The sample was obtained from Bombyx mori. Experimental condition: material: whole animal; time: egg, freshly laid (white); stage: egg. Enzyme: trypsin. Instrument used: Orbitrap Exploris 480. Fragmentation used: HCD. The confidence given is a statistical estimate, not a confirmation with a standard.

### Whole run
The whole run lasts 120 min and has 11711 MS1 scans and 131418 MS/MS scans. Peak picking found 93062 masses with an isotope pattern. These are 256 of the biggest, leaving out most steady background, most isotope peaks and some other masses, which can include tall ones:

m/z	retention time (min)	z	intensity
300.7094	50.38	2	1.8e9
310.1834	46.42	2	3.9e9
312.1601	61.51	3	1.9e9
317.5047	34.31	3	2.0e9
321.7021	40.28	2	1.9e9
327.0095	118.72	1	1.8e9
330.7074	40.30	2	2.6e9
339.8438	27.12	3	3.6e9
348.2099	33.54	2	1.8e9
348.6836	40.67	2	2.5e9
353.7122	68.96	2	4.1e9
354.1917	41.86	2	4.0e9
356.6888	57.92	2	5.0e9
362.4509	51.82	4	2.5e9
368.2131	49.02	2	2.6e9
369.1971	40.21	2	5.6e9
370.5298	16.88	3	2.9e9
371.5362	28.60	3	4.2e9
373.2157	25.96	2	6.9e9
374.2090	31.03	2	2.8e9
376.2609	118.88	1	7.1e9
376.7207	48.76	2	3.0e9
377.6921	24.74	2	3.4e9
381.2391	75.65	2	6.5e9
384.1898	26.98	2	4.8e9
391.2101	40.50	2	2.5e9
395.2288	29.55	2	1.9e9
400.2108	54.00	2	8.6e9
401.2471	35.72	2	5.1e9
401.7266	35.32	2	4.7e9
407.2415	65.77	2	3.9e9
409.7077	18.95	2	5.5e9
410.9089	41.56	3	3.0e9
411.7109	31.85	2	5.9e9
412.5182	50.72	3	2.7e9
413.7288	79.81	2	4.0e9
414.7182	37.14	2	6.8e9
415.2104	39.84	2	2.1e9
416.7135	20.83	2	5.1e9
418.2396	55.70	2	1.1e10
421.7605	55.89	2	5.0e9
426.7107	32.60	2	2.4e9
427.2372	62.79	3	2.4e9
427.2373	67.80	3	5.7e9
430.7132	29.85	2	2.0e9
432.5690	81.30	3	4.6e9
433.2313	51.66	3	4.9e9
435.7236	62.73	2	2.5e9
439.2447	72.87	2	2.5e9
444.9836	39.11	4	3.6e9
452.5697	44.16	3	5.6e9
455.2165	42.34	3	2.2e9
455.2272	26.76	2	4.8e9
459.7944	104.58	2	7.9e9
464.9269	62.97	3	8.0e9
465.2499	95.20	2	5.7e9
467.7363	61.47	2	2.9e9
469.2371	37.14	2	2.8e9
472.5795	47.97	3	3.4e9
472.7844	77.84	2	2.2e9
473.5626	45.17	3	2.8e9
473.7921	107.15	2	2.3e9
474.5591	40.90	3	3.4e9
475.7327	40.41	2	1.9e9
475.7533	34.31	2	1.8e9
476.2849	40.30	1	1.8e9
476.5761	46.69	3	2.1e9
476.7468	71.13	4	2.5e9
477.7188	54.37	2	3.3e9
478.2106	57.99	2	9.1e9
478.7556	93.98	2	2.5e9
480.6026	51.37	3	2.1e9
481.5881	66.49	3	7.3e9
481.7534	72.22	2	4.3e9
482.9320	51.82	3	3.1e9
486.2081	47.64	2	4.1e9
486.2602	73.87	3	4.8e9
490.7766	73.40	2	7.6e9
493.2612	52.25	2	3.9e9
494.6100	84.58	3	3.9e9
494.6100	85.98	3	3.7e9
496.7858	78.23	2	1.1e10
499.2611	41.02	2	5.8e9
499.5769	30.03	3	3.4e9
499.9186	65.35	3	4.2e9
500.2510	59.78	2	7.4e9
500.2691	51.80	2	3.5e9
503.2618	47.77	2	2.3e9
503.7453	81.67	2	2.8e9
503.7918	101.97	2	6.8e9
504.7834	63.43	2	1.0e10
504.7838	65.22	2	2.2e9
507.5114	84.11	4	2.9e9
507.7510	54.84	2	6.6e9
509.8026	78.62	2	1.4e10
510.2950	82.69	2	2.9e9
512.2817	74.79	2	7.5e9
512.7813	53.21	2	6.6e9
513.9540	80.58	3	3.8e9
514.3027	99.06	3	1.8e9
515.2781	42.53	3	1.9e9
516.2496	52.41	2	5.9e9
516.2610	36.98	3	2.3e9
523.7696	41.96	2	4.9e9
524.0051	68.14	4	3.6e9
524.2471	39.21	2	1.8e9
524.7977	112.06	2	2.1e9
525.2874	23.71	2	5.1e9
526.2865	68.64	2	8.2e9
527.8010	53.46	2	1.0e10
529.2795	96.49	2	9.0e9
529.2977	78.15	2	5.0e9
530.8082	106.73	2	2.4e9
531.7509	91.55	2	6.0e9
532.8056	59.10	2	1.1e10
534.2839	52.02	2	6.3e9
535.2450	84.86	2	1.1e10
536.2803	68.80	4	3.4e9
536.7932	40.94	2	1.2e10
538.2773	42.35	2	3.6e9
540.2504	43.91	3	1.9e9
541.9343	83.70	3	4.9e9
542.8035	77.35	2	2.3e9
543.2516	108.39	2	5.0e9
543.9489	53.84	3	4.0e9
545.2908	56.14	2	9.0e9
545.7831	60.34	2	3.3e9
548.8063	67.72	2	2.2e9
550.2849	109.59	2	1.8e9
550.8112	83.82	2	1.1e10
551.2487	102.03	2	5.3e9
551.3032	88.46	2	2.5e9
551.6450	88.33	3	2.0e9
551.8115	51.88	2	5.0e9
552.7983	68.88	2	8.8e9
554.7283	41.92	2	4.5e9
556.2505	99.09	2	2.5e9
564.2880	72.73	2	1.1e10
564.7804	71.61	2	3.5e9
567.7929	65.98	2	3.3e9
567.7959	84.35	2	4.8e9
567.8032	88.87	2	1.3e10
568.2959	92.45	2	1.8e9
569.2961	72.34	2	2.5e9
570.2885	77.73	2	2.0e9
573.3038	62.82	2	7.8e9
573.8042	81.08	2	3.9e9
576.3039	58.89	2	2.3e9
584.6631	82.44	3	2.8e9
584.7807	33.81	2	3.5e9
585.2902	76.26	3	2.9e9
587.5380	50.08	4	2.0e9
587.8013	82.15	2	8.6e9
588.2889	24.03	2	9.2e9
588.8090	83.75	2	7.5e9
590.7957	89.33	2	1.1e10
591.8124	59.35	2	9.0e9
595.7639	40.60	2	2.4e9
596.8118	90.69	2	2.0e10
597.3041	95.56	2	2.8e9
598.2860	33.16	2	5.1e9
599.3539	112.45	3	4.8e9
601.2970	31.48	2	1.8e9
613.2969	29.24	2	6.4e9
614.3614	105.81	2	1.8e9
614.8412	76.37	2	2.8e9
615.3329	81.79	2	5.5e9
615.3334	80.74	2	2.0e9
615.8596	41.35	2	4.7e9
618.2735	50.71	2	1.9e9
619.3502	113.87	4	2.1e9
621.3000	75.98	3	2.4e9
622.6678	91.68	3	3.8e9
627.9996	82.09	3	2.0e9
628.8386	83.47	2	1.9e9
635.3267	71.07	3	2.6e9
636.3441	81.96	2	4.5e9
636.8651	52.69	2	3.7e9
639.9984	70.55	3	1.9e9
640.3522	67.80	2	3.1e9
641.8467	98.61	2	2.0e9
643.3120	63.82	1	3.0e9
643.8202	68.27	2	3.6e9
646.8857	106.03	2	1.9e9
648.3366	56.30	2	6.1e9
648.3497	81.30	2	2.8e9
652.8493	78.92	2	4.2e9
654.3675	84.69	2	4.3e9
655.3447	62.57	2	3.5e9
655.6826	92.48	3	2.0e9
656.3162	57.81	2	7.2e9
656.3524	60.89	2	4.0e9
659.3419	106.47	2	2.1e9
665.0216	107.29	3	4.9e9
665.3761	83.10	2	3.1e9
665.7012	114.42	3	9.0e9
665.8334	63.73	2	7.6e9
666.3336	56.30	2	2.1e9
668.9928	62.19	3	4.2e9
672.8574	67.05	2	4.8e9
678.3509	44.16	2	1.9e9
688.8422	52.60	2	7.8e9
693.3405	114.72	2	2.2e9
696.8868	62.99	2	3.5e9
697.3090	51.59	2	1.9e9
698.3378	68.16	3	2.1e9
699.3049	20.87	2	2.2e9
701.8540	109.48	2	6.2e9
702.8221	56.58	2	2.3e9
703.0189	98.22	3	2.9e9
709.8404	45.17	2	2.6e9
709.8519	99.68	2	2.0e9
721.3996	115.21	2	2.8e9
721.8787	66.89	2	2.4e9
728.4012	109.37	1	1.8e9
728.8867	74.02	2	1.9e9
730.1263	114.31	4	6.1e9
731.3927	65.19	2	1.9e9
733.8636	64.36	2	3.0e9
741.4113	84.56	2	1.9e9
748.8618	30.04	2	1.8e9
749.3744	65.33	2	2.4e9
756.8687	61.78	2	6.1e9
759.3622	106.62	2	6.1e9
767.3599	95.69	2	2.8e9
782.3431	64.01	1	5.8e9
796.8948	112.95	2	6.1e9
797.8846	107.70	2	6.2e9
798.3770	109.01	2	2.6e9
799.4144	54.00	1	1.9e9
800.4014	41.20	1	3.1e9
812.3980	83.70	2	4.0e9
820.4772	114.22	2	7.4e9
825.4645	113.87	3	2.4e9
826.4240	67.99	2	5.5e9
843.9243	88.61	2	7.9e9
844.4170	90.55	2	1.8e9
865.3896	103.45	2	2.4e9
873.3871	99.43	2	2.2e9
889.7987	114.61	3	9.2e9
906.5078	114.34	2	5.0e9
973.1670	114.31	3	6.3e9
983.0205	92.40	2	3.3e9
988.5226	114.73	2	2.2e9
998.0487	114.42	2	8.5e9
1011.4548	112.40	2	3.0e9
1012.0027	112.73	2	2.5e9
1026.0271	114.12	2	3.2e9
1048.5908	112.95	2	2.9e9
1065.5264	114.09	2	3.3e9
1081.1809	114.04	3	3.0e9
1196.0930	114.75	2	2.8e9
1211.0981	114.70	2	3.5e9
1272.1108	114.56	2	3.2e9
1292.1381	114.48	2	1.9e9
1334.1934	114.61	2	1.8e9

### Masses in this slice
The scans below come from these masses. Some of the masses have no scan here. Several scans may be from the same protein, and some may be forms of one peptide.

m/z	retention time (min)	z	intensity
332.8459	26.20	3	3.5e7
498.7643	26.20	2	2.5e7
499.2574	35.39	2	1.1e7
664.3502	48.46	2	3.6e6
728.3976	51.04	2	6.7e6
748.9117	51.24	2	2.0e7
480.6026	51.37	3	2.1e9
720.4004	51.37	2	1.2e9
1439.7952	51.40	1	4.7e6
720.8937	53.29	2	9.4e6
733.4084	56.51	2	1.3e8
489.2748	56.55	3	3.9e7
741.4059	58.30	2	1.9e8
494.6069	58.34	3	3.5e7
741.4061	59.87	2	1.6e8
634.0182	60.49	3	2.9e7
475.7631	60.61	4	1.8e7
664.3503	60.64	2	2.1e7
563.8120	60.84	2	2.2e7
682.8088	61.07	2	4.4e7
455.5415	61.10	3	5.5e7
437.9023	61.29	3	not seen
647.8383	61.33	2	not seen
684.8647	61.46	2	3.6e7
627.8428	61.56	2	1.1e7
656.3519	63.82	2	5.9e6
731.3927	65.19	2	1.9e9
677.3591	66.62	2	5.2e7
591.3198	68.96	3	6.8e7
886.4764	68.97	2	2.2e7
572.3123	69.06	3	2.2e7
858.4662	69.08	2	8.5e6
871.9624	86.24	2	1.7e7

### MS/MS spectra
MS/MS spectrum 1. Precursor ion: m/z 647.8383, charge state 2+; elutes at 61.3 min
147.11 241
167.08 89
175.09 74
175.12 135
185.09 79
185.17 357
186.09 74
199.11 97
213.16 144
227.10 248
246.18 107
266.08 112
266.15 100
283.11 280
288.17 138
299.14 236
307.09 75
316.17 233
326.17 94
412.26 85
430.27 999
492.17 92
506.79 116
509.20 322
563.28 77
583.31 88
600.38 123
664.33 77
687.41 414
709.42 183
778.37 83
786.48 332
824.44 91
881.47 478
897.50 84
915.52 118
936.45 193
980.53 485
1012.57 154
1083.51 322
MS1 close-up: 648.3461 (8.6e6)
Peak annotations: 147.11 -> y1, 167.08 -> internal PS-18, 185.09 -> internal PS, 186.09 -> b2, 199.11 -> internal PE-28, 227.10 -> internal PE, 246.18 -> y2, 266.08 -> b3-17, 283.11 -> b3, 326.17 -> internal PEV, 412.26 -> y4-18, 430.27 -> y4, 492.17 -> b5-17, 506.79 -> y10^2, 509.20 -> b5, 583.31 -> internal PEVSGI, 600.38 -> y6, 687.41 -> y7, 786.48 -> y8, 915.52 -> y9, 1012.57 -> y10
First choice: GQN(-17.03)PEVSGIPSVK
Reliability: favoured
Could also be: none
Source protein: Vitellogenin (VG, Q27309), if the peptide is right

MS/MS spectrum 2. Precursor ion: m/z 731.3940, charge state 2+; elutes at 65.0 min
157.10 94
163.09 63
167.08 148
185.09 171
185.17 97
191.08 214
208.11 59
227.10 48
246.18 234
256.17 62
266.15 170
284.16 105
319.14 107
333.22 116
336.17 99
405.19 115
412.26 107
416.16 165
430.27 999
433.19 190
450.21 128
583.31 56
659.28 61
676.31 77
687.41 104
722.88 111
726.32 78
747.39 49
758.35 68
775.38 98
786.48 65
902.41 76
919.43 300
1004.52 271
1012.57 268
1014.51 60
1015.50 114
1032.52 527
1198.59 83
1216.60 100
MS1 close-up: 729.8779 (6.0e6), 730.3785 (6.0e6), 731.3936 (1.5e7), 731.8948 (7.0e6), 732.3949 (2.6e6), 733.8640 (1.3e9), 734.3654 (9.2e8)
Peak annotations: none
First choice: none found

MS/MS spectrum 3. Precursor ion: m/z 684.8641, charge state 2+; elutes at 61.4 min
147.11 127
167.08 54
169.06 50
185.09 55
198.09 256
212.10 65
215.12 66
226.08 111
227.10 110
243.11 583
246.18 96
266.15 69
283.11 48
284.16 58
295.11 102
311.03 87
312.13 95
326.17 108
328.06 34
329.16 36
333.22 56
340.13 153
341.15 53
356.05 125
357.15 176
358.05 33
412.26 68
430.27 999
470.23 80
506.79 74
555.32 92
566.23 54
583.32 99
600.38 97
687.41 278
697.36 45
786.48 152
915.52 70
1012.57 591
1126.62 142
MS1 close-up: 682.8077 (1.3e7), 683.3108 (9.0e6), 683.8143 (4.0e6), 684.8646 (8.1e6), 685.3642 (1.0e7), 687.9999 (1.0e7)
Peak annotations: 147.11 -> y1, 167.08 -> internal PS-18, 185.09 -> internal PS, 212.10 -> internal NP, 215.12 -> a2, 226.08 -> b2-17, 227.10 -> internal PE, 243.11 -> b2, 246.18 -> y2, 266.15 -> internal PSV-18, 284.16 -> internal PSV, 326.17 -> internal PEV, 329.16 -> a3, 333.22 -> y3, 340.13 -> b3-17, 341.15 -> internal NPE, 357.15 -> b3, 412.26 -> y4-18, 430.27 -> y4, 470.23 -> internal PEVSG, 506.79 -> y10^2, 566.23 -> b5-17, 600.38 -> y6, 687.41 -> y7, 786.48 -> y8, 915.52 -> y9, 1012.57 -> y10, 1126.62 -> y11
First choice: (+57.02)-GQNPEVSGIPSVK
Reliability: uncertain
Could also be: none
Source protein: Vitellogenin (VG, Q27309), if the peptide is right

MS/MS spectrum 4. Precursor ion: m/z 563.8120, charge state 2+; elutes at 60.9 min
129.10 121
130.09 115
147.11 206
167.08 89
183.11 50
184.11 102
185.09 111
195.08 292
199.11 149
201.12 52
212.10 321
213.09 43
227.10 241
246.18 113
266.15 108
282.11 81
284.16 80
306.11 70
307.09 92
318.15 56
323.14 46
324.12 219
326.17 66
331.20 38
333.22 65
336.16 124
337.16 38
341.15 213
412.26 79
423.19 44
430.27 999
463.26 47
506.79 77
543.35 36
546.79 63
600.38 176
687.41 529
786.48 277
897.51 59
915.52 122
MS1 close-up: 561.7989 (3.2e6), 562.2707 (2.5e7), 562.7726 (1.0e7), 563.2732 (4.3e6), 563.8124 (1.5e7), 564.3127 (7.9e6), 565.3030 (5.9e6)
Peak annotations: 129.10 -> y1-18, 130.09 -> y1-17, 147.11 -> y1, 167.08 -> internal PS-18, 184.11 -> a2, 185.09 -> internal PS, 195.08 -> b2-17, 199.11 -> internal PE-28, 212.10 -> b2, 227.10 -> internal PE, 246.18 -> y2, 266.15 -> internal PSV-18, 284.16 -> internal PSV, 323.14 -> b3-18, 324.12 -> b3-17, 326.17 -> internal PEV, 333.22 -> y3, 341.15 -> b3, 412.26 -> y4-18, 423.19 -> b4-17, 430.27 -> y4, 506.79 -> y10^2, 543.35 -> y5, 600.38 -> y6, 687.41 -> y7, 786.48 -> y8, 897.51 -> y9-18, 915.52 -> y9
First choice: NPEVSGIPSVK
Reliability: secure
Could also be: none
Source protein: Vitellogenin (VG, Q27309)

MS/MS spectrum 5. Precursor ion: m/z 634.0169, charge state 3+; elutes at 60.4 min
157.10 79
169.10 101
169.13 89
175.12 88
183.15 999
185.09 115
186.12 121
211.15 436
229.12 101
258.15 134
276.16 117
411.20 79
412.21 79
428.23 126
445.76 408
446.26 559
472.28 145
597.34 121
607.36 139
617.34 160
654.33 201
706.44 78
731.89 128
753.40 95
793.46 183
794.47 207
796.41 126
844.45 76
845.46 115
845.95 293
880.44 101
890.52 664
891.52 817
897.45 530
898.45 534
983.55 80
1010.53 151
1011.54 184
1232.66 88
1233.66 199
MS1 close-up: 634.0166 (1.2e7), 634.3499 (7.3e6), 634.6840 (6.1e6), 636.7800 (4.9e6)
Peak annotations: 169.10 -> b2-17, 186.12 -> b2, 258.15 -> internal SGI, 411.20 -> b4-17, 428.23 -> b4, 445.76 -> y7^2, 597.34 -> internal PSVK(+57.02)Q, 607.36 -> y4, 654.33 -> b6, 706.44 -> y5, 753.40 -> b7, 793.46 -> y6, 890.52 -> y7, 897.45 -> b9, 898.45 -> b9 13C, 1010.53 -> b10, 1011.54 -> b10 13C
First choice: KGQNPEVSGIPSVK(+57.02)QFK
Reliability: favoured
Could also be: none
Source protein: Vitellogenin (VG, Q27309), if the peptide is right

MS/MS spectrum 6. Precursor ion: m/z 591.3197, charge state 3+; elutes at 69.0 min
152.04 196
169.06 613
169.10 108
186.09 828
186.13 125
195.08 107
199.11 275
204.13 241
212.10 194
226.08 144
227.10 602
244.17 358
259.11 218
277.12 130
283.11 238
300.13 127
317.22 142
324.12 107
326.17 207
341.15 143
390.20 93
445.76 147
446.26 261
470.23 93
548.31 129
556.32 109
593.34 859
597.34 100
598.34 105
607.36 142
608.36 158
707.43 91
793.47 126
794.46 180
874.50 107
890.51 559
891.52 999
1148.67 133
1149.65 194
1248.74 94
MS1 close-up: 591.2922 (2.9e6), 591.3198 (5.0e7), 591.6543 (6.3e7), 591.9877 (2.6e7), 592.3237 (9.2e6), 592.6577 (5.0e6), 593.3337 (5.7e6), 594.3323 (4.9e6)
Peak annotations: 169.06 -> b2-17, 186.09 -> b2, 186.13 -> y1-18, 204.13 -> y1, 283.11 -> b3-17, 300.13 -> b3, 326.17 -> internal PEV, 341.15 -> internal NPE, 445.76 -> y7^2, 470.23 -> internal PEVSG, 607.36 -> y4, 793.47 -> y6, 890.51 -> y7
First choice: GQNPEVSGIPSVKQFK(+57.02)
Reliability: uncertain
Could also be: none
Source protein: Vitellogenin (VG, Q27309), if the peptide is right

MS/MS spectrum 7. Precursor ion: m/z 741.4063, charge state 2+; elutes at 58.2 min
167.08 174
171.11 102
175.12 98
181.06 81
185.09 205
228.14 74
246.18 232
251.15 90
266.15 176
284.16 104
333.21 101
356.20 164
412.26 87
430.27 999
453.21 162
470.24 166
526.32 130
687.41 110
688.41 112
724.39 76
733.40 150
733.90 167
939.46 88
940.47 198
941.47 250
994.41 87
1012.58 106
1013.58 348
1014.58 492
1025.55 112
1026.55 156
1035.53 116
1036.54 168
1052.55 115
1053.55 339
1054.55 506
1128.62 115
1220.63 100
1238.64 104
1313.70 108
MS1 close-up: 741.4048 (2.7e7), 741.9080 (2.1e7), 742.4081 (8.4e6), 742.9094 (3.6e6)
Against scan 4, the neutral mass is about 355.19 Da heavier. The peaks in common include scan 4's y2, y3, y4 and y7.
Peak annotations: 171.11 -> b1, 228.14 -> b2, 246.18 -> y2, 266.15 -> internal PSV-18, 284.16 -> internal PSV, 333.21 -> y3, 356.20 -> b3, 412.26 -> y4-18, 430.27 -> y4, 453.21 -> b4-17, 470.24 -> b4, 687.41 -> y7, 939.46 -> b9, 1012.58 -> y10, 1052.55 -> b10
First choice: (+42.01)-KGQNPEVSGIPSVK
Reliability: probable
Could also be: none
Source protein: Vitellogenin (VG, Q27309)

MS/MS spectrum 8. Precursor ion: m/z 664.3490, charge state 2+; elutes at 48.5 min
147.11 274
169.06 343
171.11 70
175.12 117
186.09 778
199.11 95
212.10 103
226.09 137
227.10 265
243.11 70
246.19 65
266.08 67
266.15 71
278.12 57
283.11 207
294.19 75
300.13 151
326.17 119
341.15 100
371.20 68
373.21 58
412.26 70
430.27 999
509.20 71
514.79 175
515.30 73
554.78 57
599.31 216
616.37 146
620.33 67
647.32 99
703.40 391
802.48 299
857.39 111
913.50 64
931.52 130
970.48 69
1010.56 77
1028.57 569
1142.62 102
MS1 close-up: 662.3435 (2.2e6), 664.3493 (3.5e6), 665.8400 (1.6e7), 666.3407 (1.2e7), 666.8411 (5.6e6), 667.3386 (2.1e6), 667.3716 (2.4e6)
Peak annotations: none
First choice: unknown

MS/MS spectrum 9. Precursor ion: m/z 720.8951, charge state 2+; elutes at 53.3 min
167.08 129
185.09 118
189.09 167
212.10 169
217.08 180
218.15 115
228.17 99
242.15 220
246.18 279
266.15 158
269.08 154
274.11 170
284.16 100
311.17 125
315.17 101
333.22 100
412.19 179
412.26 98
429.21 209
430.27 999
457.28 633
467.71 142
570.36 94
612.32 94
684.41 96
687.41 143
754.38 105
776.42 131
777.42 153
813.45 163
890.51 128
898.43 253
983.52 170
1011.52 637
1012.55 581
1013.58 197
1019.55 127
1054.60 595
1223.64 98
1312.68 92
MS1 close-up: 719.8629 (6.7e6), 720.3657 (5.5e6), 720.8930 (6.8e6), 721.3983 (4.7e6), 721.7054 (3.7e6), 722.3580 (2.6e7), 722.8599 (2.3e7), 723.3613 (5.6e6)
Compared with scan 7, the neutral mass is about 41.02 Da lighter. Shared peaks include scan 7's y2, y3, y4 and y7. Moved by the same mass: scan 7's b3 to 315.17, b4 to 429.21, b9 to 898.43, b10 to 1011.52.
Peak annotations: 167.08 -> internal PS-18, 185.09 -> internal PS, 212.10 -> internal NP, 228.17 -> y2-18, 246.18 -> y2, 266.15 -> internal PSV-18, 284.16 -> internal PSV, 315.17 -> b3, 333.22 -> y3, 412.19 -> b4-17, 412.26 -> y4-18, 429.21 -> b4, 430.27 -> y4, 687.41 -> y7, 754.38 -> b7, 898.43 -> b9, 983.52 -> a10, 1011.52 -> b10, 1312.68 -> y13
First choice: KGQ(+0.98)NPEVSGIPSVK
Reliability: favoured
Could also be: KGQN(+0.98)PEVSGIPSVK, outside chance
The peaks do not settle the modification site.
Source protein: Vitellogenin (VG, Q27309)

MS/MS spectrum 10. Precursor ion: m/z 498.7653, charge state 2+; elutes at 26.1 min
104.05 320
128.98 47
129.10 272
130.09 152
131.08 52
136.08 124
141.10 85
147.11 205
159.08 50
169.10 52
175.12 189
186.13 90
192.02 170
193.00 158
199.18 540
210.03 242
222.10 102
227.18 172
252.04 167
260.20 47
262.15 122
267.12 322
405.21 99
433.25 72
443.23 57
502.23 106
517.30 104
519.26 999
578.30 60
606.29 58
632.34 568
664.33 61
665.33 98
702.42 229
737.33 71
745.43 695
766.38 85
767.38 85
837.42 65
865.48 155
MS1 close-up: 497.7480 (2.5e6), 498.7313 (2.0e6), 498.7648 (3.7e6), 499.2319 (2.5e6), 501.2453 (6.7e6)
Peak annotations: 104.05 -> imm(M), 129.10 -> y1-18, 130.09 -> y1-17, 136.08 -> imm(Y), 147.11 -> y1, 260.20 -> y2, 267.12 -> a2, 433.25 -> y6^2, 443.23 -> internal K(+57.02)EQ, 517.30 -> y4, 606.29 -> internal YK(+57.02)EQ, 702.42 -> y5, 737.33 -> b5, 865.48 -> y6
First choice: MYK(+57.02)EQIK
Reliability: probable
Could also be: none
Source protein: Vitellogenin (VG, Q27309)

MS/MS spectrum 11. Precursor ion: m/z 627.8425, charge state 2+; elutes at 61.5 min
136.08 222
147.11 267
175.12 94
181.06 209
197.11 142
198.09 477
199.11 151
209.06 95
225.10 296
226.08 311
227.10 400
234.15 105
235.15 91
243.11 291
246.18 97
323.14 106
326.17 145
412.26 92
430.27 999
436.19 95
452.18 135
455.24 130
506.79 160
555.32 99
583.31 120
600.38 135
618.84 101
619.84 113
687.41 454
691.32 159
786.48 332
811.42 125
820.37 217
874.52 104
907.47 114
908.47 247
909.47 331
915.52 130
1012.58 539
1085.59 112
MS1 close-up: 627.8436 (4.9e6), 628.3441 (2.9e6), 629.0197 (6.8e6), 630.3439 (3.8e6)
Compared with scan 4, the neutral mass is about 128.06 Da heavier. Recurring here: that scan's y1, y2, y4, y6, y7, y8, y9 and y10^2.
Peak annotations: 147.11 -> y1, 199.11 -> internal PE-28, 225.10 -> b2-18, 226.08 -> b2-17, 227.10 -> internal PE, 243.11 -> b2, 246.18 -> y2, 323.14 -> b3-17, 326.17 -> internal PEV, 412.26 -> y4-18, 430.27 -> y4, 452.18 -> b4-17, 506.79 -> y10^2, 583.31 -> internal PEVSGI, 600.38 -> y6, 618.84 -> parent-18^2, 687.41 -> y7, 786.48 -> y8, 915.52 -> y9, 1012.58 -> y10
First choice: QNPEVSGIPSVK
Reliability: secure
Could also be: none
Source protein: Vitellogenin (VG, Q27309)

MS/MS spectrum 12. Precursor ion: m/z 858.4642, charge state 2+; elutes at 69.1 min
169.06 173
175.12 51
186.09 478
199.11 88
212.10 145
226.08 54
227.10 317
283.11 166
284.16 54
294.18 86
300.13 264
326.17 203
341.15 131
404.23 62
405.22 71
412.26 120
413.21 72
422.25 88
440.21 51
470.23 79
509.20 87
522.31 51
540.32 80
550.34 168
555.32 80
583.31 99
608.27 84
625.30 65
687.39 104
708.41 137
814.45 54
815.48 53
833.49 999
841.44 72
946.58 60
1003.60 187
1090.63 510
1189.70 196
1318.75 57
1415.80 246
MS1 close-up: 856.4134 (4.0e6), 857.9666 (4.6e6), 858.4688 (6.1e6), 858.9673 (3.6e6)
Peak annotations: 169.06 -> b2-17, 186.09 -> b2, 199.11 -> internal PE-28, 212.10 -> internal NP, 227.10 -> internal PE, 283.11 -> b3-17, 284.16 -> internal PSV, 294.18 -> y2, 300.13 -> b3, 326.17 -> internal PEV, 341.15 -> internal NPE, 404.23 -> y3-18, 405.22 -> y3-17, 412.26 -> internal PSVK, 413.21 -> internal PEVS, 422.25 -> y3, 440.21 -> internal NPEV, 470.23 -> internal PEVSG, 509.20 -> b5-17, 540.32 -> internal PSVKQ, 550.34 -> y4, 583.31 -> internal PEVSGI, 608.27 -> b6-17, 625.30 -> b6, 687.39 -> internal PSVKQF, 708.41 -> y13^2, 815.48 -> y7-18, 833.49 -> y7, 946.58 -> y8, 1003.60 -> y9, 1090.63 -> y10, 1189.70 -> y11, 1318.75 -> y12, 1415.80 -> y13
First choice: GQNPEVSGIPSVKQFK at M+1
Reliability: secure
Could also be: none
Source protein: Vitellogenin (VG, Q27309)

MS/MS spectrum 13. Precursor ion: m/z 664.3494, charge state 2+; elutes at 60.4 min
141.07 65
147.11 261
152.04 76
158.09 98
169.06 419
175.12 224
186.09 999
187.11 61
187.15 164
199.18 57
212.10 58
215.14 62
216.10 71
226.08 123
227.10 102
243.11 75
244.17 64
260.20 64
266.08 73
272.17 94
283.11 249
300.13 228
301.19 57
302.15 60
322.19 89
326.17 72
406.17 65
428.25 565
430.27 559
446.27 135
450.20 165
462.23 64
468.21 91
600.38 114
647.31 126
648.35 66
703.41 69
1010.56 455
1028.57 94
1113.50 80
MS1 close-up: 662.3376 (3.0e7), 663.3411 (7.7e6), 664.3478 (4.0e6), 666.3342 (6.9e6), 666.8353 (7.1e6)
Peak annotations: 147.11 -> y1, 158.09 -> a2, 169.06 -> b2-17, 186.09 -> b2, 187.11 -> internal VS, 243.11 -> internal QN, 283.11 -> b3-17, 300.13 -> b3, 430.27 -> y4, 600.38 -> y6, 1010.56 -> y10-18, 1028.57 -> y10
First choice: GQNP(+15.99)EVSGIPSVK
Reliability: outside chance
Could also be: GQNPEVSGIP(+15.99)SVK, outside chance
The peaks do not settle the modification site.
Source protein: Vitellogenin (VG, Q27309), if the peptide is right

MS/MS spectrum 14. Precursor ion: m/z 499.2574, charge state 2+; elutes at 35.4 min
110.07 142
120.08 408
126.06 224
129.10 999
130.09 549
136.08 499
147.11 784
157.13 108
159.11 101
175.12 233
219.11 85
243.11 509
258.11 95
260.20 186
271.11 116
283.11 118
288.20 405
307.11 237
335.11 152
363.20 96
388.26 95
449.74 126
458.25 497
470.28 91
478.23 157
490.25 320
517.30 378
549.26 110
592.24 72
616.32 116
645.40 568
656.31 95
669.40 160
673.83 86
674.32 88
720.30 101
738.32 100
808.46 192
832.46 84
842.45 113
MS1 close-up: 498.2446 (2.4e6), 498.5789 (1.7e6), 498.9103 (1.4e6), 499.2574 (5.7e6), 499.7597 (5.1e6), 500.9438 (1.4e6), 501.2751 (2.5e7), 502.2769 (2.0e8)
Relative to scan 10, the neutral mass is about 0.98 Da heavier. Shared peaks include that scan's y1, y2 and y4. Shifted by that mass: that scan's b5 to 738.32.
Peak annotations: 129.10 -> y1-18, 130.09 -> y1-17, 136.08 -> imm(Y), 147.11 -> y1, 258.11 -> internal EQ, 260.20 -> y2, 335.11 -> b2-18, 388.26 -> y3, 490.25 -> parent-18^2, 517.30 -> y4, 592.24 -> b4-18, 645.40 -> y5, 674.32 -> b5-64, 720.30 -> b5-18, 738.32 -> b5, 808.46 -> y6
First choice: (+42.01)-M(+15.99)YKEQIK
Reliability: probable
Could also be: none
Source protein: Vitellogenin (VG, Q27309)

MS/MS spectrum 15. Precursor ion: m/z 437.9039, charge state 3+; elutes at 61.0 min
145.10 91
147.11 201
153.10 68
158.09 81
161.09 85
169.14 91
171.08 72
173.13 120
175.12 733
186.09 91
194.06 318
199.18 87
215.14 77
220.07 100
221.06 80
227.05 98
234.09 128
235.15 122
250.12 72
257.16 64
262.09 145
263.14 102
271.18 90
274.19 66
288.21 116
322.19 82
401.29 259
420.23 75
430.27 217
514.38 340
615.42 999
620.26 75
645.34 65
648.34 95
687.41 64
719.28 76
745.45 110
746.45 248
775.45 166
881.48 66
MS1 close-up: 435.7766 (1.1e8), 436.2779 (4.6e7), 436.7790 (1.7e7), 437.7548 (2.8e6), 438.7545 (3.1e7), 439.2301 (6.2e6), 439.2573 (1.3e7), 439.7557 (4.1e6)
Compared with scan 11, this peptide measures about 57.02 Da heavier. Recurring here: that scan's y1, y4 and y7.
Peak annotations: 147.11 -> y1, 158.09 -> a2, 186.09 -> b2, 430.27 -> y4, 687.41 -> y7
First choice: GQNPEVSGIPSVK
Reliability: probable
Could also be: none
Source protein: Vitellogenin (VG, Q27309)

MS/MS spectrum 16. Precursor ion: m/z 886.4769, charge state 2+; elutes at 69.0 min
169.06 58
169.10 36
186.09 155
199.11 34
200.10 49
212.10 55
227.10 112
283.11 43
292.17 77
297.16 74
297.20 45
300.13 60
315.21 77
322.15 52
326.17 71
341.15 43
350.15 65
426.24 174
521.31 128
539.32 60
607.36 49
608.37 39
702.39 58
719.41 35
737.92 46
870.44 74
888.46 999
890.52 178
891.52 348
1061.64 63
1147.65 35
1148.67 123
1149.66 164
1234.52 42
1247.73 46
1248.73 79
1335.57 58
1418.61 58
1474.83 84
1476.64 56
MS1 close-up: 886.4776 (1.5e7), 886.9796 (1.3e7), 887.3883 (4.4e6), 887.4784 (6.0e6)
Peak annotations: 169.06 -> b2-17, 186.09 -> b2, 283.11 -> b3-17, 300.13 -> b3, 607.36 -> y4, 890.52 -> y7, 1147.65 -> y10
First choice: GQNPEVSGIPSVK(+57.02)QFK
Reliability: outside chance
Could also be: none
Source protein: Vitellogenin (VG, Q27309), if the peptide is right

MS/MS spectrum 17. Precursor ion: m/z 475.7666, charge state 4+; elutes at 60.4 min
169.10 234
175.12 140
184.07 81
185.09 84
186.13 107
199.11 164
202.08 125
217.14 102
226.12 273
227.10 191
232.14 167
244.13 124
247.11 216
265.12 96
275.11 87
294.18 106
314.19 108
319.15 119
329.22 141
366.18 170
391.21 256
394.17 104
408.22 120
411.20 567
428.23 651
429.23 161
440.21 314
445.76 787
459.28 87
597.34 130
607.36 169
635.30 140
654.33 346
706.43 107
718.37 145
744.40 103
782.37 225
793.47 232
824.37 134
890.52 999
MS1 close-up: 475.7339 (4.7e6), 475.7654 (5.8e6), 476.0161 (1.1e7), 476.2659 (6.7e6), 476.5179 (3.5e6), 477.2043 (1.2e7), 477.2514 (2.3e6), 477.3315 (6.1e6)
Peak annotations: 169.10 -> b2-17, 185.09 -> internal PS, 186.13 -> b2, 199.11 -> internal PE-28, 226.12 -> internal VSG-18, 227.10 -> internal PE, 244.13 -> internal VSG, 294.18 -> y2, 314.19 -> b3, 319.15 -> b6-17^2, 411.20 -> b4-17, 428.23 -> b4, 440.21 -> internal NPEV, 445.76 -> y7^2, 597.34 -> internal PSVK(+57.02)Q, 607.36 -> y4, 654.33 -> b6, 706.43 -> y5, 744.40 -> internal PSVK(+57.02)QF, 793.47 -> y6, 890.52 -> y7
First choice: KGQNPEVSGIPSVK(+57.02)QFK
Reliability: favoured
Could also be: none
Source protein: Vitellogenin (VG, Q27309), if the peptide is right

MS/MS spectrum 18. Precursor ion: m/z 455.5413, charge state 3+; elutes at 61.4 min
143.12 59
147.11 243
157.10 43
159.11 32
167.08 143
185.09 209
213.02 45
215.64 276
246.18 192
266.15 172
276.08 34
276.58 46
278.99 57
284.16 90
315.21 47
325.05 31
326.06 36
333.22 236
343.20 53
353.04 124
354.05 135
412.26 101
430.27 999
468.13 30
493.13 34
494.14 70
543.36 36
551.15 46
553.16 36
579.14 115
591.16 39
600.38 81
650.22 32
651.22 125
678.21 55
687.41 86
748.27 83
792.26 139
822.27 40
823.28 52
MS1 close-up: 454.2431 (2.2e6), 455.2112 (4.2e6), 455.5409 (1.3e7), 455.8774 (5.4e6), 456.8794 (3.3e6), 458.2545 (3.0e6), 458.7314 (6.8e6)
Compared with scan 15, the neutral mass is about 52.91 Da heavier. The peaks in common include scan 15's y1, y4 and y7.
Peak annotations: 147.11 -> y1, 157.10 -> internal PS-28, 167.08 -> internal PS-18, 185.09 -> internal PS, 215.64 -> y4^2, 246.18 -> y2, 266.15 -> internal PSV-18, 284.16 -> internal PSV, 315.21 -> y3-18, 333.22 -> y3, 412.26 -> y4-18, 430.27 -> y4, 493.13 -> internal NPE(+52.91)V, 543.36 -> y5, 551.15 -> a5, 579.14 -> b5, 600.38 -> y6, 678.21 -> b6, 687.41 -> y7, 822.27 -> b8
First choice: GQNPEVSGIPSVK, carrying an iron(III) ion in place of three protons (+52.911 Da) at an undetermined site
Reliability: probable
Could also be: none
Source protein: Vitellogenin (VG, Q27309)

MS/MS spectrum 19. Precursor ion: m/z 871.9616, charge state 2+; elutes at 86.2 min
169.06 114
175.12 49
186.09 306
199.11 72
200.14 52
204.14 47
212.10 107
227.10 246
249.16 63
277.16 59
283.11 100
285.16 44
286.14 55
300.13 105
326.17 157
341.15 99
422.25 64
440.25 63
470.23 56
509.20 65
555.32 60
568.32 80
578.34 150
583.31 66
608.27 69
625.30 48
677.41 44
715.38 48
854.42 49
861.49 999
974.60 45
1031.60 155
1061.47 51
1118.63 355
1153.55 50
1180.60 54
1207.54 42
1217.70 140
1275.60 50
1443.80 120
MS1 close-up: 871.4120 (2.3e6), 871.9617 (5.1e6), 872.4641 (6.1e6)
Relative to scan 15, this peptide measures about 431.22 Da heavier. Recurring here: that scan's b2. Shifted by that mass: that scan's y1 to 578.34 (y4 here), y4 to 861.49 (y7 here), y7 to 1118.63 (y10 here).
Peak annotations: 169.06 -> b2-17, 186.09 -> b2, 199.11 -> internal PE-28, 212.10 -> internal NP, 227.10 -> internal PE, 277.16 -> y2-17, 283.11 -> b3-17, 285.16 -> internal K(+27.99)Q, 300.13 -> b3, 326.17 -> internal PEV, 341.15 -> internal NPE, 422.25 -> y3, 440.25 -> internal PSVK(+27.99), 470.23 -> internal PEVSG, 509.20 -> b5-17, 568.32 -> internal PSVK(+27.99)Q, 578.34 -> y4, 583.31 -> internal PEVSGI, 608.27 -> b6-17, 625.30 -> b6, 715.38 -> internal PSVK(+27.99)QF, 861.49 -> y7, 1031.60 -> y9, 1118.63 -> y10, 1217.70 -> y11, 1443.80 -> y13
First choice: GQNPEVSGIPSVK(+27.99)QFK
Reliability: probable
Could also be: none
Source protein: Vitellogenin (VG, Q27309)

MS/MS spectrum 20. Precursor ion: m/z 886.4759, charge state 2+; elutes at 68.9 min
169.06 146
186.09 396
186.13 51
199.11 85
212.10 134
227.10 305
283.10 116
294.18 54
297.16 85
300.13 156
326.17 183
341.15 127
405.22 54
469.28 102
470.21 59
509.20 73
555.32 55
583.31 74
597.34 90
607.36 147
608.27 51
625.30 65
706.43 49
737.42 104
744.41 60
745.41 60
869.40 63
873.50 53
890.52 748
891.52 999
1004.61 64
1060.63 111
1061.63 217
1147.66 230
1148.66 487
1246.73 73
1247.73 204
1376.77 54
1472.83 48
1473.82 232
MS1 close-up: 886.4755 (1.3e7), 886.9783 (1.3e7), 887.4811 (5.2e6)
Relative to scan 19, the neutral mass is about 29.03 Da heavier. Recurring here: that scan's b2, b3 and b6. Shifted by that mass: that scan's y4 to 607.36, y7 to 890.52, y9 to 1060.63, y10 to 1147.66, y11 to 1246.73.
Peak annotations: 169.06 -> b2-17, 186.09 -> b2, 283.10 -> b3-17, 294.18 -> y2, 300.13 -> b3, 326.17 -> internal PEV, 341.15 -> internal NPE, 405.22 -> y3-17, 469.28 -> internal PSVK(+57.02), 509.20 -> b5-17, 583.31 -> internal PEVSGI, 597.34 -> internal PSVK(+57.02)Q, 607.36 -> y4, 608.27 -> b6-17, 625.30 -> b6, 706.43 -> y5, 744.41 -> internal PSVK(+57.02)QF, 873.50 -> y7-17, 890.52 -> y7, 1060.63 -> y9, 1147.66 -> y10, 1246.73 -> y11, 1472.83 -> y13
First choice: GQNPEVSGIPSVK(+57.02)QFK
Reliability: favoured
Could also be: none
Source protein: Vitellogenin (VG, Q27309), if the peptide is right

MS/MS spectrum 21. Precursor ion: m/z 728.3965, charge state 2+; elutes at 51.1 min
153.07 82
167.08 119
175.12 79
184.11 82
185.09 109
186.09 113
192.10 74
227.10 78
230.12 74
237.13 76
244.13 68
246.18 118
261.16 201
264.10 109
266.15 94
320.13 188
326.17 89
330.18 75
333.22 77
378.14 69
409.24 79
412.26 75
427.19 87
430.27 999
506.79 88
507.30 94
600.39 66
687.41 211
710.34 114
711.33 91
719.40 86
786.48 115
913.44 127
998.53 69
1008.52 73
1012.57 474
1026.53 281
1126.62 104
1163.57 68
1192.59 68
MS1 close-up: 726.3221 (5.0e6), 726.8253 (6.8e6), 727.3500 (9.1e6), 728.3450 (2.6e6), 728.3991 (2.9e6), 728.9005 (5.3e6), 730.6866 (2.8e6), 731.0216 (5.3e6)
Peak annotations: none
First choice: no peptide assigned

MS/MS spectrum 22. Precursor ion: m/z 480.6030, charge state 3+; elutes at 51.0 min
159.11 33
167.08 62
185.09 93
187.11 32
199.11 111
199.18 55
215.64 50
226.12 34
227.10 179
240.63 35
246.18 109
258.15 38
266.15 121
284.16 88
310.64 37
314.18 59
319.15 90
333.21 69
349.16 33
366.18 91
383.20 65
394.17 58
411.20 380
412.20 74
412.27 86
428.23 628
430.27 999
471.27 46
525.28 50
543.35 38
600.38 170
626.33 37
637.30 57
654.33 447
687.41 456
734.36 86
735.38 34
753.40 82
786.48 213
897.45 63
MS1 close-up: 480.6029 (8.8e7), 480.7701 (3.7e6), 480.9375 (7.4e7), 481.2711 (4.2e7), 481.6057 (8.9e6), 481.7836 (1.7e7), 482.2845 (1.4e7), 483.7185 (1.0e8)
Against scan 7, the neutral mass is about 42.01 Da lighter. The peaks in common include scan 7's y2, y3, y4 and y7. Moved by the same mass: scan 7's b3 to 314.18, b4 to 428.23, b9 to 897.45.
Peak annotations: 159.11 -> internal VS-28, 167.08 -> internal PS-18, 185.09 -> internal PS, 187.11 -> internal VS, 199.11 -> internal PE-28, 215.64 -> y4^2, 227.10 -> internal PE, 246.18 -> y2, 258.15 -> internal SGI, 266.15 -> internal PSV-18, 284.16 -> internal PSV, 314.18 -> b3, 319.15 -> b6-17^2, 333.21 -> y3, 411.20 -> b4-17, 428.23 -> b4, 430.27 -> y4, 525.28 -> b5, 543.35 -> y5, 600.38 -> y6, 626.33 -> a6, 637.30 -> b6-17, 654.33 -> b6, 687.41 -> y7, 735.38 -> b7-18, 753.40 -> b7, 786.48 -> y8, 897.45 -> b9
First choice: KGQNPEVSGIPSVK
Reliability: secure
Could also be: none
Source protein: Vitellogenin (VG, Q27309)

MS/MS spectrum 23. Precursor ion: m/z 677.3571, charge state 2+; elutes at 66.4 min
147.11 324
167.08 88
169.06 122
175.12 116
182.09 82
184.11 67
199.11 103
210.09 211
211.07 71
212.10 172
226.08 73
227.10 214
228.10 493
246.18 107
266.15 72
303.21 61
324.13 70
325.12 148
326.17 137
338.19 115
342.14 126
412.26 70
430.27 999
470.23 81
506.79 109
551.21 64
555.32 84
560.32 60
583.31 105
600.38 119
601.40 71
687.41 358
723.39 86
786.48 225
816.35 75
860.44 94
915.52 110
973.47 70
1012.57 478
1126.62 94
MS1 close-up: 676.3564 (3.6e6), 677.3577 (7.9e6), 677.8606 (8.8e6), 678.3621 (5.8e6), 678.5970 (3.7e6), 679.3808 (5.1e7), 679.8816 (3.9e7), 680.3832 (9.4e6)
Peak annotations: 147.11 -> y1, 184.11 -> internal NP-28, 199.11 -> internal PE-28, 210.09 -> b2-18, 211.07 -> b2-17, 212.10 -> internal NP, 227.10 -> internal PE, 228.10 -> b2, 246.18 -> y2, 324.13 -> b3-18, 325.12 -> b3-17, 326.17 -> internal PEV, 342.14 -> b3, 412.26 -> y4-18, 430.27 -> y4, 470.23 -> internal PEVSG, 506.79 -> y10^2, 551.21 -> b5-17, 583.31 -> internal PEVSGI, 600.38 -> y6, 687.41 -> y7, 786.48 -> y8, 915.52 -> y9, 1012.57 -> y10, 1126.62 -> y11
First choice: (+42.01)-GQNPEVSGIPSVK
Reliability: uncertain
Could also be: none
Source protein: Vitellogenin (VG, Q27309), if the peptide is right

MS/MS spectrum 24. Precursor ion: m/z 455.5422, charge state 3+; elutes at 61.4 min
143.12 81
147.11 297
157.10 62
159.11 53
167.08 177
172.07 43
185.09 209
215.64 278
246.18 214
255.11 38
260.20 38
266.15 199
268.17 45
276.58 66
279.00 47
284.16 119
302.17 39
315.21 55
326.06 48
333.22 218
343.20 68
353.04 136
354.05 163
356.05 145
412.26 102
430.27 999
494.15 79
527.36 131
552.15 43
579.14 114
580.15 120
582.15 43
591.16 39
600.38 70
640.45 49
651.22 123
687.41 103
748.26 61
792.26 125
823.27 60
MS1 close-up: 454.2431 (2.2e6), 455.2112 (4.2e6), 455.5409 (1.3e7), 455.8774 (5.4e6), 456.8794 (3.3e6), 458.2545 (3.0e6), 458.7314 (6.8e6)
Same precursor as scan 18 and at about the same time. Recurring here: that scan's b5, y1, y2, y3, y4, y4^2, y6 and y7.
Peak annotations: 147.11 -> y1, 157.10 -> internal PS-28, 167.08 -> internal PS-18, 185.09 -> internal PS, 215.64 -> y4^2, 246.18 -> y2, 266.15 -> internal PSV-18, 268.17 -> internal GIP, 284.16 -> internal PSV, 315.21 -> y3-18, 333.22 -> y3, 412.26 -> y4-18, 430.27 -> y4, 579.14 -> b5, 600.38 -> y6, 687.41 -> y7
First choice: GQNPEVSGIPSVK + an iron(III) ion in place of three protons (+52.911 Da) (site open)
Reliability: probable
Could also be: none
Source protein: Vitellogenin (VG, Q27309)

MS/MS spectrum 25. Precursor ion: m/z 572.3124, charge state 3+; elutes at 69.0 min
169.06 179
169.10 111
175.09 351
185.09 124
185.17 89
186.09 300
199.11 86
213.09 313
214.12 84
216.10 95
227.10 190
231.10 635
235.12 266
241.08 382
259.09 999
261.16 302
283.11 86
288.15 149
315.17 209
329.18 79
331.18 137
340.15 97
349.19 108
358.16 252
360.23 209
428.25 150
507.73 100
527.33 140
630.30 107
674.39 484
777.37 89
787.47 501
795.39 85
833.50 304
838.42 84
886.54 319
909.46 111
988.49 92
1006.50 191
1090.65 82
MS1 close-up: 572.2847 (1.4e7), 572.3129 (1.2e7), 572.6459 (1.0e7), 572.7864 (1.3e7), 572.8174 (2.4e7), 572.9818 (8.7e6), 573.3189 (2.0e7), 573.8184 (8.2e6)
Against scan 19, this peptide measures about 27.99 Da lighter. Recurring here: that scan's b2. Shifted by that mass: that scan's y7 to 833.50, y10 to 1090.65.
Peak annotations: 169.06 -> b2-17, 186.09 -> b2, 283.11 -> b3-17, 833.50 -> y7, 1090.65 -> y10
First choice: GQNPEVSGIPSVKQFK
Reliability: uncertain
Could also be: none
Source protein: Vitellogenin (VG, Q27309), if the peptide is right

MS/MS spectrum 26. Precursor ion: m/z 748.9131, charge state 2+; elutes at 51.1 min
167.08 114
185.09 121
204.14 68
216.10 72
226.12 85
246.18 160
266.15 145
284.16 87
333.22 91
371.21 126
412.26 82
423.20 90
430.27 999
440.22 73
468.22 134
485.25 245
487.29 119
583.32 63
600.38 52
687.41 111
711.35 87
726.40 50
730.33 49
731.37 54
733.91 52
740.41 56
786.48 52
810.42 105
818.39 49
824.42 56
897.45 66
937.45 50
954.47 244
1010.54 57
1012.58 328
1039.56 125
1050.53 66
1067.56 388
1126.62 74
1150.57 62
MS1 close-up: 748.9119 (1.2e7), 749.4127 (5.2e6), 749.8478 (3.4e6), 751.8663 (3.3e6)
Compared with scan 22, this peptide measures about 57.02 Da heavier. Shared peaks include scan 22's y2, y3, y4, y6, y7 and y8. Moved by the same mass: that scan's b3 to 371.21, b4 to 485.25, b6 to 711.35, b7 to 810.42, b9 to 954.47.
Peak annotations: 167.08 -> internal PS-18, 185.09 -> internal PS, 226.12 -> b2-17, 246.18 -> y2, 266.15 -> internal PSV-18, 284.16 -> internal PSV, 333.22 -> y3, 371.21 -> b3, 412.26 -> y4-18, 430.27 -> y4, 440.22 -> b8-18^2, 468.22 -> b4-17, 485.25 -> b4, 583.32 -> internal PEVSGI, 600.38 -> y6, 687.41 -> y7, 711.35 -> b6, 786.48 -> y8, 810.42 -> b7, 897.45 -> b8, 937.45 -> b9-17, 954.47 -> b9, 1012.58 -> y10, 1039.56 -> a10, 1050.53 -> b10-17, 1067.56 -> b10, 1126.62 -> y11
First choice: K(+57.02)GQNPEVSGIPSVK
Reliability: uncertain
Could also be: (+57.02)-KGQNPEVSGIPSVK, outside chance
The peaks do not settle the modification site.
Source protein: Vitellogenin (VG, Q27309), if the peptide is right

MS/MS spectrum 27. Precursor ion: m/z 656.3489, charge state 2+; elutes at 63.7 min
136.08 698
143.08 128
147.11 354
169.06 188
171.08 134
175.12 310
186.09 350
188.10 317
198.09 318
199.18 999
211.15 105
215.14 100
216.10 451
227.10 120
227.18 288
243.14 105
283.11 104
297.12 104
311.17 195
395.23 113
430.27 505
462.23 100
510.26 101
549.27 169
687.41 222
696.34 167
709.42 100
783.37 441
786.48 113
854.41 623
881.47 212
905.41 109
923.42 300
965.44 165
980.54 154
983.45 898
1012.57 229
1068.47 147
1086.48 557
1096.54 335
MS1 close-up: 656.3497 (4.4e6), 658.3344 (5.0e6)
Same neutral mass as scan 15, in a different charge state, but 3 min later. The peaks in common include that scan's b2, y1, y4 and y7.
Peak annotations: 147.11 -> y1, 169.06 -> b2-17, 186.09 -> b2, 283.11 -> b3-17, 430.27 -> y4, 687.41 -> y7, 786.48 -> y8, 1012.57 -> y10
First choice: GQNPEVSGIPSVK
Reliability: probable
Could also be: none
Source protein: Vitellogenin (VG, Q27309)
Another precursor seems to contribute: NTIEASFSSAER (2+), giving 175.12 -> y1, 216.10 -> b2, 462.23 -> y4, 549.27 -> y5, 696.34 -> y6, 783.37 -> y7, 854.41 -> y8, 983.45 -> y9, 1096.54 -> y10

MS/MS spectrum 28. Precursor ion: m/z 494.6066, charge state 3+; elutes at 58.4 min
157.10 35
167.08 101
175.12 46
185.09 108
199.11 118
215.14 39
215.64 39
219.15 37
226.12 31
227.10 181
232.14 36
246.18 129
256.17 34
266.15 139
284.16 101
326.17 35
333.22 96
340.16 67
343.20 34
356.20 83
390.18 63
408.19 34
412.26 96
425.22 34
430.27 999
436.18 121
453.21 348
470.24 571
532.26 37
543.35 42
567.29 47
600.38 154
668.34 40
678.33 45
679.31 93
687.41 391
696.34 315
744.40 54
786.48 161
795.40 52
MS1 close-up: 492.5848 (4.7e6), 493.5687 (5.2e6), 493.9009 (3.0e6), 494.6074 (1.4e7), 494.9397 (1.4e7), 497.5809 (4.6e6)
The same neutral mass as scan 7, at another charge and at about the same time. Shared peaks include that scan's b3, b4, y2, y3, y4 and y7.
Peak annotations: 157.10 -> internal PS-28, 167.08 -> internal PS-18, 185.09 -> internal PS, 199.11 -> internal PE-28, 215.64 -> y4^2, 227.10 -> internal PE, 246.18 -> y2, 266.15 -> internal PSV-18, 284.16 -> internal PSV, 333.22 -> y3, 340.16 -> b6-17^2, 356.20 -> b3, 412.26 -> y4-18, 430.27 -> y4, 453.21 -> b4-17, 470.24 -> b4, 543.35 -> y5, 567.29 -> b5, 600.38 -> y6, 668.34 -> a6, 678.33 -> b6-18, 679.31 -> b6-17, 687.41 -> y7, 696.34 -> b6, 786.48 -> y8, 795.40 -> b7
First choice: (+42.01)-KGQNPEVSGIPSVK
Reliability: probable
Could also be: none
Source protein: Vitellogenin (VG, Q27309)

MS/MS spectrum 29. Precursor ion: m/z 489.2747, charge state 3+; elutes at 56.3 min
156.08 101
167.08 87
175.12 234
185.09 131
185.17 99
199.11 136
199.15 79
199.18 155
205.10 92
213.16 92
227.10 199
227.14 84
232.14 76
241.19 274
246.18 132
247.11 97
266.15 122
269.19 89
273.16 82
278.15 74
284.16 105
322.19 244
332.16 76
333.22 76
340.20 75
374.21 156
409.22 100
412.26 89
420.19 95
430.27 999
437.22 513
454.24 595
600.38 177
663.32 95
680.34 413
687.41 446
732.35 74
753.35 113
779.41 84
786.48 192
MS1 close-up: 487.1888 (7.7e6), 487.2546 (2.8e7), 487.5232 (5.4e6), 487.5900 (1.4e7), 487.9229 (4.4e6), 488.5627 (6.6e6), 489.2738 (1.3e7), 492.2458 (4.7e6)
Against scan 22, the neutral mass is about 26.02 Da heavier. The peaks in common include that scan's y2, y3, y4, y6, y7 and y8. Moved by the same mass: that scan's b3 to 340.20, b4 to 454.24, b6 to 680.34, b7 to 779.41.
Peak annotations: 167.08 -> internal PS-18, 185.09 -> internal PS, 199.11 -> internal PE-28, 227.10 -> internal PE, 246.18 -> y2, 266.15 -> internal PSV-18, 284.16 -> internal PSV, 322.19 -> b3-18, 332.16 -> b6-17^2, 333.22 -> y3, 340.20 -> b3, 412.26 -> y4-18, 430.27 -> y4, 437.22 -> b4-17, 454.24 -> b4, 600.38 -> y6, 663.32 -> b6-17, 680.34 -> b6, 687.41 -> y7, 779.41 -> b7, 786.48 -> y8
First choice: (+26.02)-KGQNPEVSGIPSVK
Reliability: probable
Could also be: none
Source protein: Vitellogenin (VG, Q27309)

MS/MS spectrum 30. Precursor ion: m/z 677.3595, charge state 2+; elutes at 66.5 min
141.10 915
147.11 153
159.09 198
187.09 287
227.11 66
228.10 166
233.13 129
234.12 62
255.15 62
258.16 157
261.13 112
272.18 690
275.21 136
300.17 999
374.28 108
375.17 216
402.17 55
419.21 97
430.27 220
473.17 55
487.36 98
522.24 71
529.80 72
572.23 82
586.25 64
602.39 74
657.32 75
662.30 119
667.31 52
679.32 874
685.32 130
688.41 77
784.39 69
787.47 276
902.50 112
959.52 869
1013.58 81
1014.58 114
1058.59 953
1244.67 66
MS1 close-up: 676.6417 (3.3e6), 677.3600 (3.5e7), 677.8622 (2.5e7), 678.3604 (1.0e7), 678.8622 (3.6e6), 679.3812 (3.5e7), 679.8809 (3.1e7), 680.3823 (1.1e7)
Peak annotations: 147.11 -> y1, 228.10 -> b2, 430.27 -> y4, 667.31 -> b6
First choice: (+42.01)-GQNPEVSGIPSVK
Reliability: outside chance
Could also be: none
Source protein: Vitellogenin (VG, Q27309), if the peptide is right

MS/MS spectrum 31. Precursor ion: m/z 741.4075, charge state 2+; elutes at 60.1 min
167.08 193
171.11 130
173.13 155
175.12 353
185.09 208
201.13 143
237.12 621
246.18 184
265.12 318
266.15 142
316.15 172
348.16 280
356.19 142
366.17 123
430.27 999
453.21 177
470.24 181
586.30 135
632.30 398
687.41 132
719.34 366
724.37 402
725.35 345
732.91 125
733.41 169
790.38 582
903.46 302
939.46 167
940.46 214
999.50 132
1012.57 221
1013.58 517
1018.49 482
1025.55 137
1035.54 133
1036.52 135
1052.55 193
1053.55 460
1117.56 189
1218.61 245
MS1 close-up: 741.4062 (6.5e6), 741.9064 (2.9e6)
Same precursor as scan 7, but 2 min later. Shared peaks include that scan's b3, b4, b9, b10, y2, y4, y7 and y10.
Peak annotations: 171.11 -> b1, 246.18 -> y2, 316.15 -> internal EVS, 356.19 -> b3, 430.27 -> y4, 453.21 -> b4-17, 470.24 -> b4, 687.41 -> y7, 939.46 -> b9, 1012.57 -> y10, 1052.55 -> b10, 1218.61 -> b12-18
First choice: (+42.01)-KGQNPEVSGIPSVK
Reliability: favoured
Could also be: none
Source protein: Vitellogenin (VG, Q27309), if the peptide is right

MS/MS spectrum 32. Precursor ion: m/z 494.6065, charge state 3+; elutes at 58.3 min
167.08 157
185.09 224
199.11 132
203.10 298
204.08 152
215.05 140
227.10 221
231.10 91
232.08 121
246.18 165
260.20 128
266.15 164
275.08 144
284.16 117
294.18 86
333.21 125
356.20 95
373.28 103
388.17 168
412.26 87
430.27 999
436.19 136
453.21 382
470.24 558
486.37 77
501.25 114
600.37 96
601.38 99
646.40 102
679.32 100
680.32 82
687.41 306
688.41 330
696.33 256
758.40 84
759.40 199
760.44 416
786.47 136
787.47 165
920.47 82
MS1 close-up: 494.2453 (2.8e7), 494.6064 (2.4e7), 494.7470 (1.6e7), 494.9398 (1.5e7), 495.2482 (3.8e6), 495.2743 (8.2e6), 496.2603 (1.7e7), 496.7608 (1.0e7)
The same precursor as scan 28 and at about the same time. The peaks in common include that scan's b4, b6, y2, y3, y4, y6, y7 and y8.
Peak annotations: 167.08 -> internal PS-18, 185.09 -> internal PS, 199.11 -> internal PE-28, 227.10 -> internal PE, 246.18 -> y2, 266.15 -> internal PSV-18, 284.16 -> internal PSV, 333.21 -> y3, 356.20 -> b3, 412.26 -> y4-18, 430.27 -> y4, 453.21 -> b4-17, 470.24 -> b4, 600.37 -> y6, 687.41 -> y7, 696.33 -> b6, 786.47 -> y8
First choice: (+42.01)-KGQNPEVSGIPSVK
Reliability: favoured
Could also be: K(+42.01)GQNPEVSGIPSVK, outside chance
The peaks do not settle the modification site.
Source protein: Vitellogenin (VG, Q27309)

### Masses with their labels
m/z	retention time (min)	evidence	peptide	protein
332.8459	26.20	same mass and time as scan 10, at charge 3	MYK(+57.02)EQIK	VG
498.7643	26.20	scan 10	MYK(+57.02)EQIK	VG
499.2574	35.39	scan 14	(+42.01)-M(+15.99)YKEQIK	VG
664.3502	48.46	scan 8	not assigned	-
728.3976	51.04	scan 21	not assigned	-
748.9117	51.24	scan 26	K(+57.02)GQNPEVSGIPSVK (uncertain)	VG, if the peptide is right
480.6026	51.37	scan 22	KGQNPEVSGIPSVK	VG
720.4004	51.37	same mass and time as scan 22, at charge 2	KGQNPEVSGIPSVK	VG
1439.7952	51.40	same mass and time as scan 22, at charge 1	KGQNPEVSGIPSVK	VG
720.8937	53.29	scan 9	KGQ(+0.98)NPEVSGIPSVK (site uncertain)	VG
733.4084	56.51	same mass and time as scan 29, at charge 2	(+26.02)-KGQNPEVSGIPSVK	VG
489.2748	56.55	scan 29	(+26.02)-KGQNPEVSGIPSVK	VG
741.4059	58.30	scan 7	(+42.01)-KGQNPEVSGIPSVK	VG
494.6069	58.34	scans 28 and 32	(+42.01)-KGQNPEVSGIPSVK	VG
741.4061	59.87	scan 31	(+42.01)-KGQNPEVSGIPSVK (uncertain)	VG, if the peptide is right
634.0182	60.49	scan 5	KGQNPEVSGIPSVK(+57.02)QFK (uncertain)	VG, if the peptide is right
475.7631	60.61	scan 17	KGQNPEVSGIPSVK(+57.02)QFK (uncertain)	VG, if the peptide is right
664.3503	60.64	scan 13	GQNP(+15.99)EVSGIPSVK (only a guess)	VG, if the peptide is right
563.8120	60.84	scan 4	NPEVSGIPSVK	VG
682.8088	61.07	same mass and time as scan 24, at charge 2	GQNPEVSGIPSVK with an iron(III) ion in place of three protons (+52.911 Da); the site is not settled	VG
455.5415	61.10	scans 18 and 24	GQNPEVSGIPSVK and an iron(III) ion in place of three protons (+52.911 Da), position not fixed by the fragments	VG
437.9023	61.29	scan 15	GQNPEVSGIPSVK	VG
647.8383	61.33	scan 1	GQN(-17.03)PEVSGIPSVK (uncertain)	VG, if the peptide is right
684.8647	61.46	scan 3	(+57.02)-GQNPEVSGIPSVK (uncertain)	VG, if the peptide is right
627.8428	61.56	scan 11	QNPEVSGIPSVK	VG
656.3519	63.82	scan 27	GQNPEVSGIPSVK	VG
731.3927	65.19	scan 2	not assigned	-
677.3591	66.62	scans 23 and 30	(+42.01)-GQNPEVSGIPSVK (only a guess)	VG, if the peptide is right
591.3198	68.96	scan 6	GQNPEVSGIPSVKQFK(+57.02) (only a guess)	VG, if the peptide is right
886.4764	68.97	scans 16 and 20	GQNPEVSGIPSVK(+57.02)QFK (uncertain)	VG, if the peptide is right
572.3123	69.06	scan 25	GQNPEVSGIPSVKQFK (uncertain)	VG, if the peptide is right
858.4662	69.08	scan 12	GQNPEVSGIPSVKQFK at M+1	VG
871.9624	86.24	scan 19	GQNPEVSGIPSVK(+27.99)QFK	VG

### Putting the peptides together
- Scans 4, 7, 9, 10, 11, 12, 14, 15, 18, 19, 22, 24, 27, 28, 29 and 32: 6 peptides of Vitellogenin (VG, Q27309). These scans cover residues 1752-1775 of its 1782 residues. Scans 1, 3, 5, 6, 13, 16, 17, 20, 23, 25, 26, 30 and 31 may belong here too.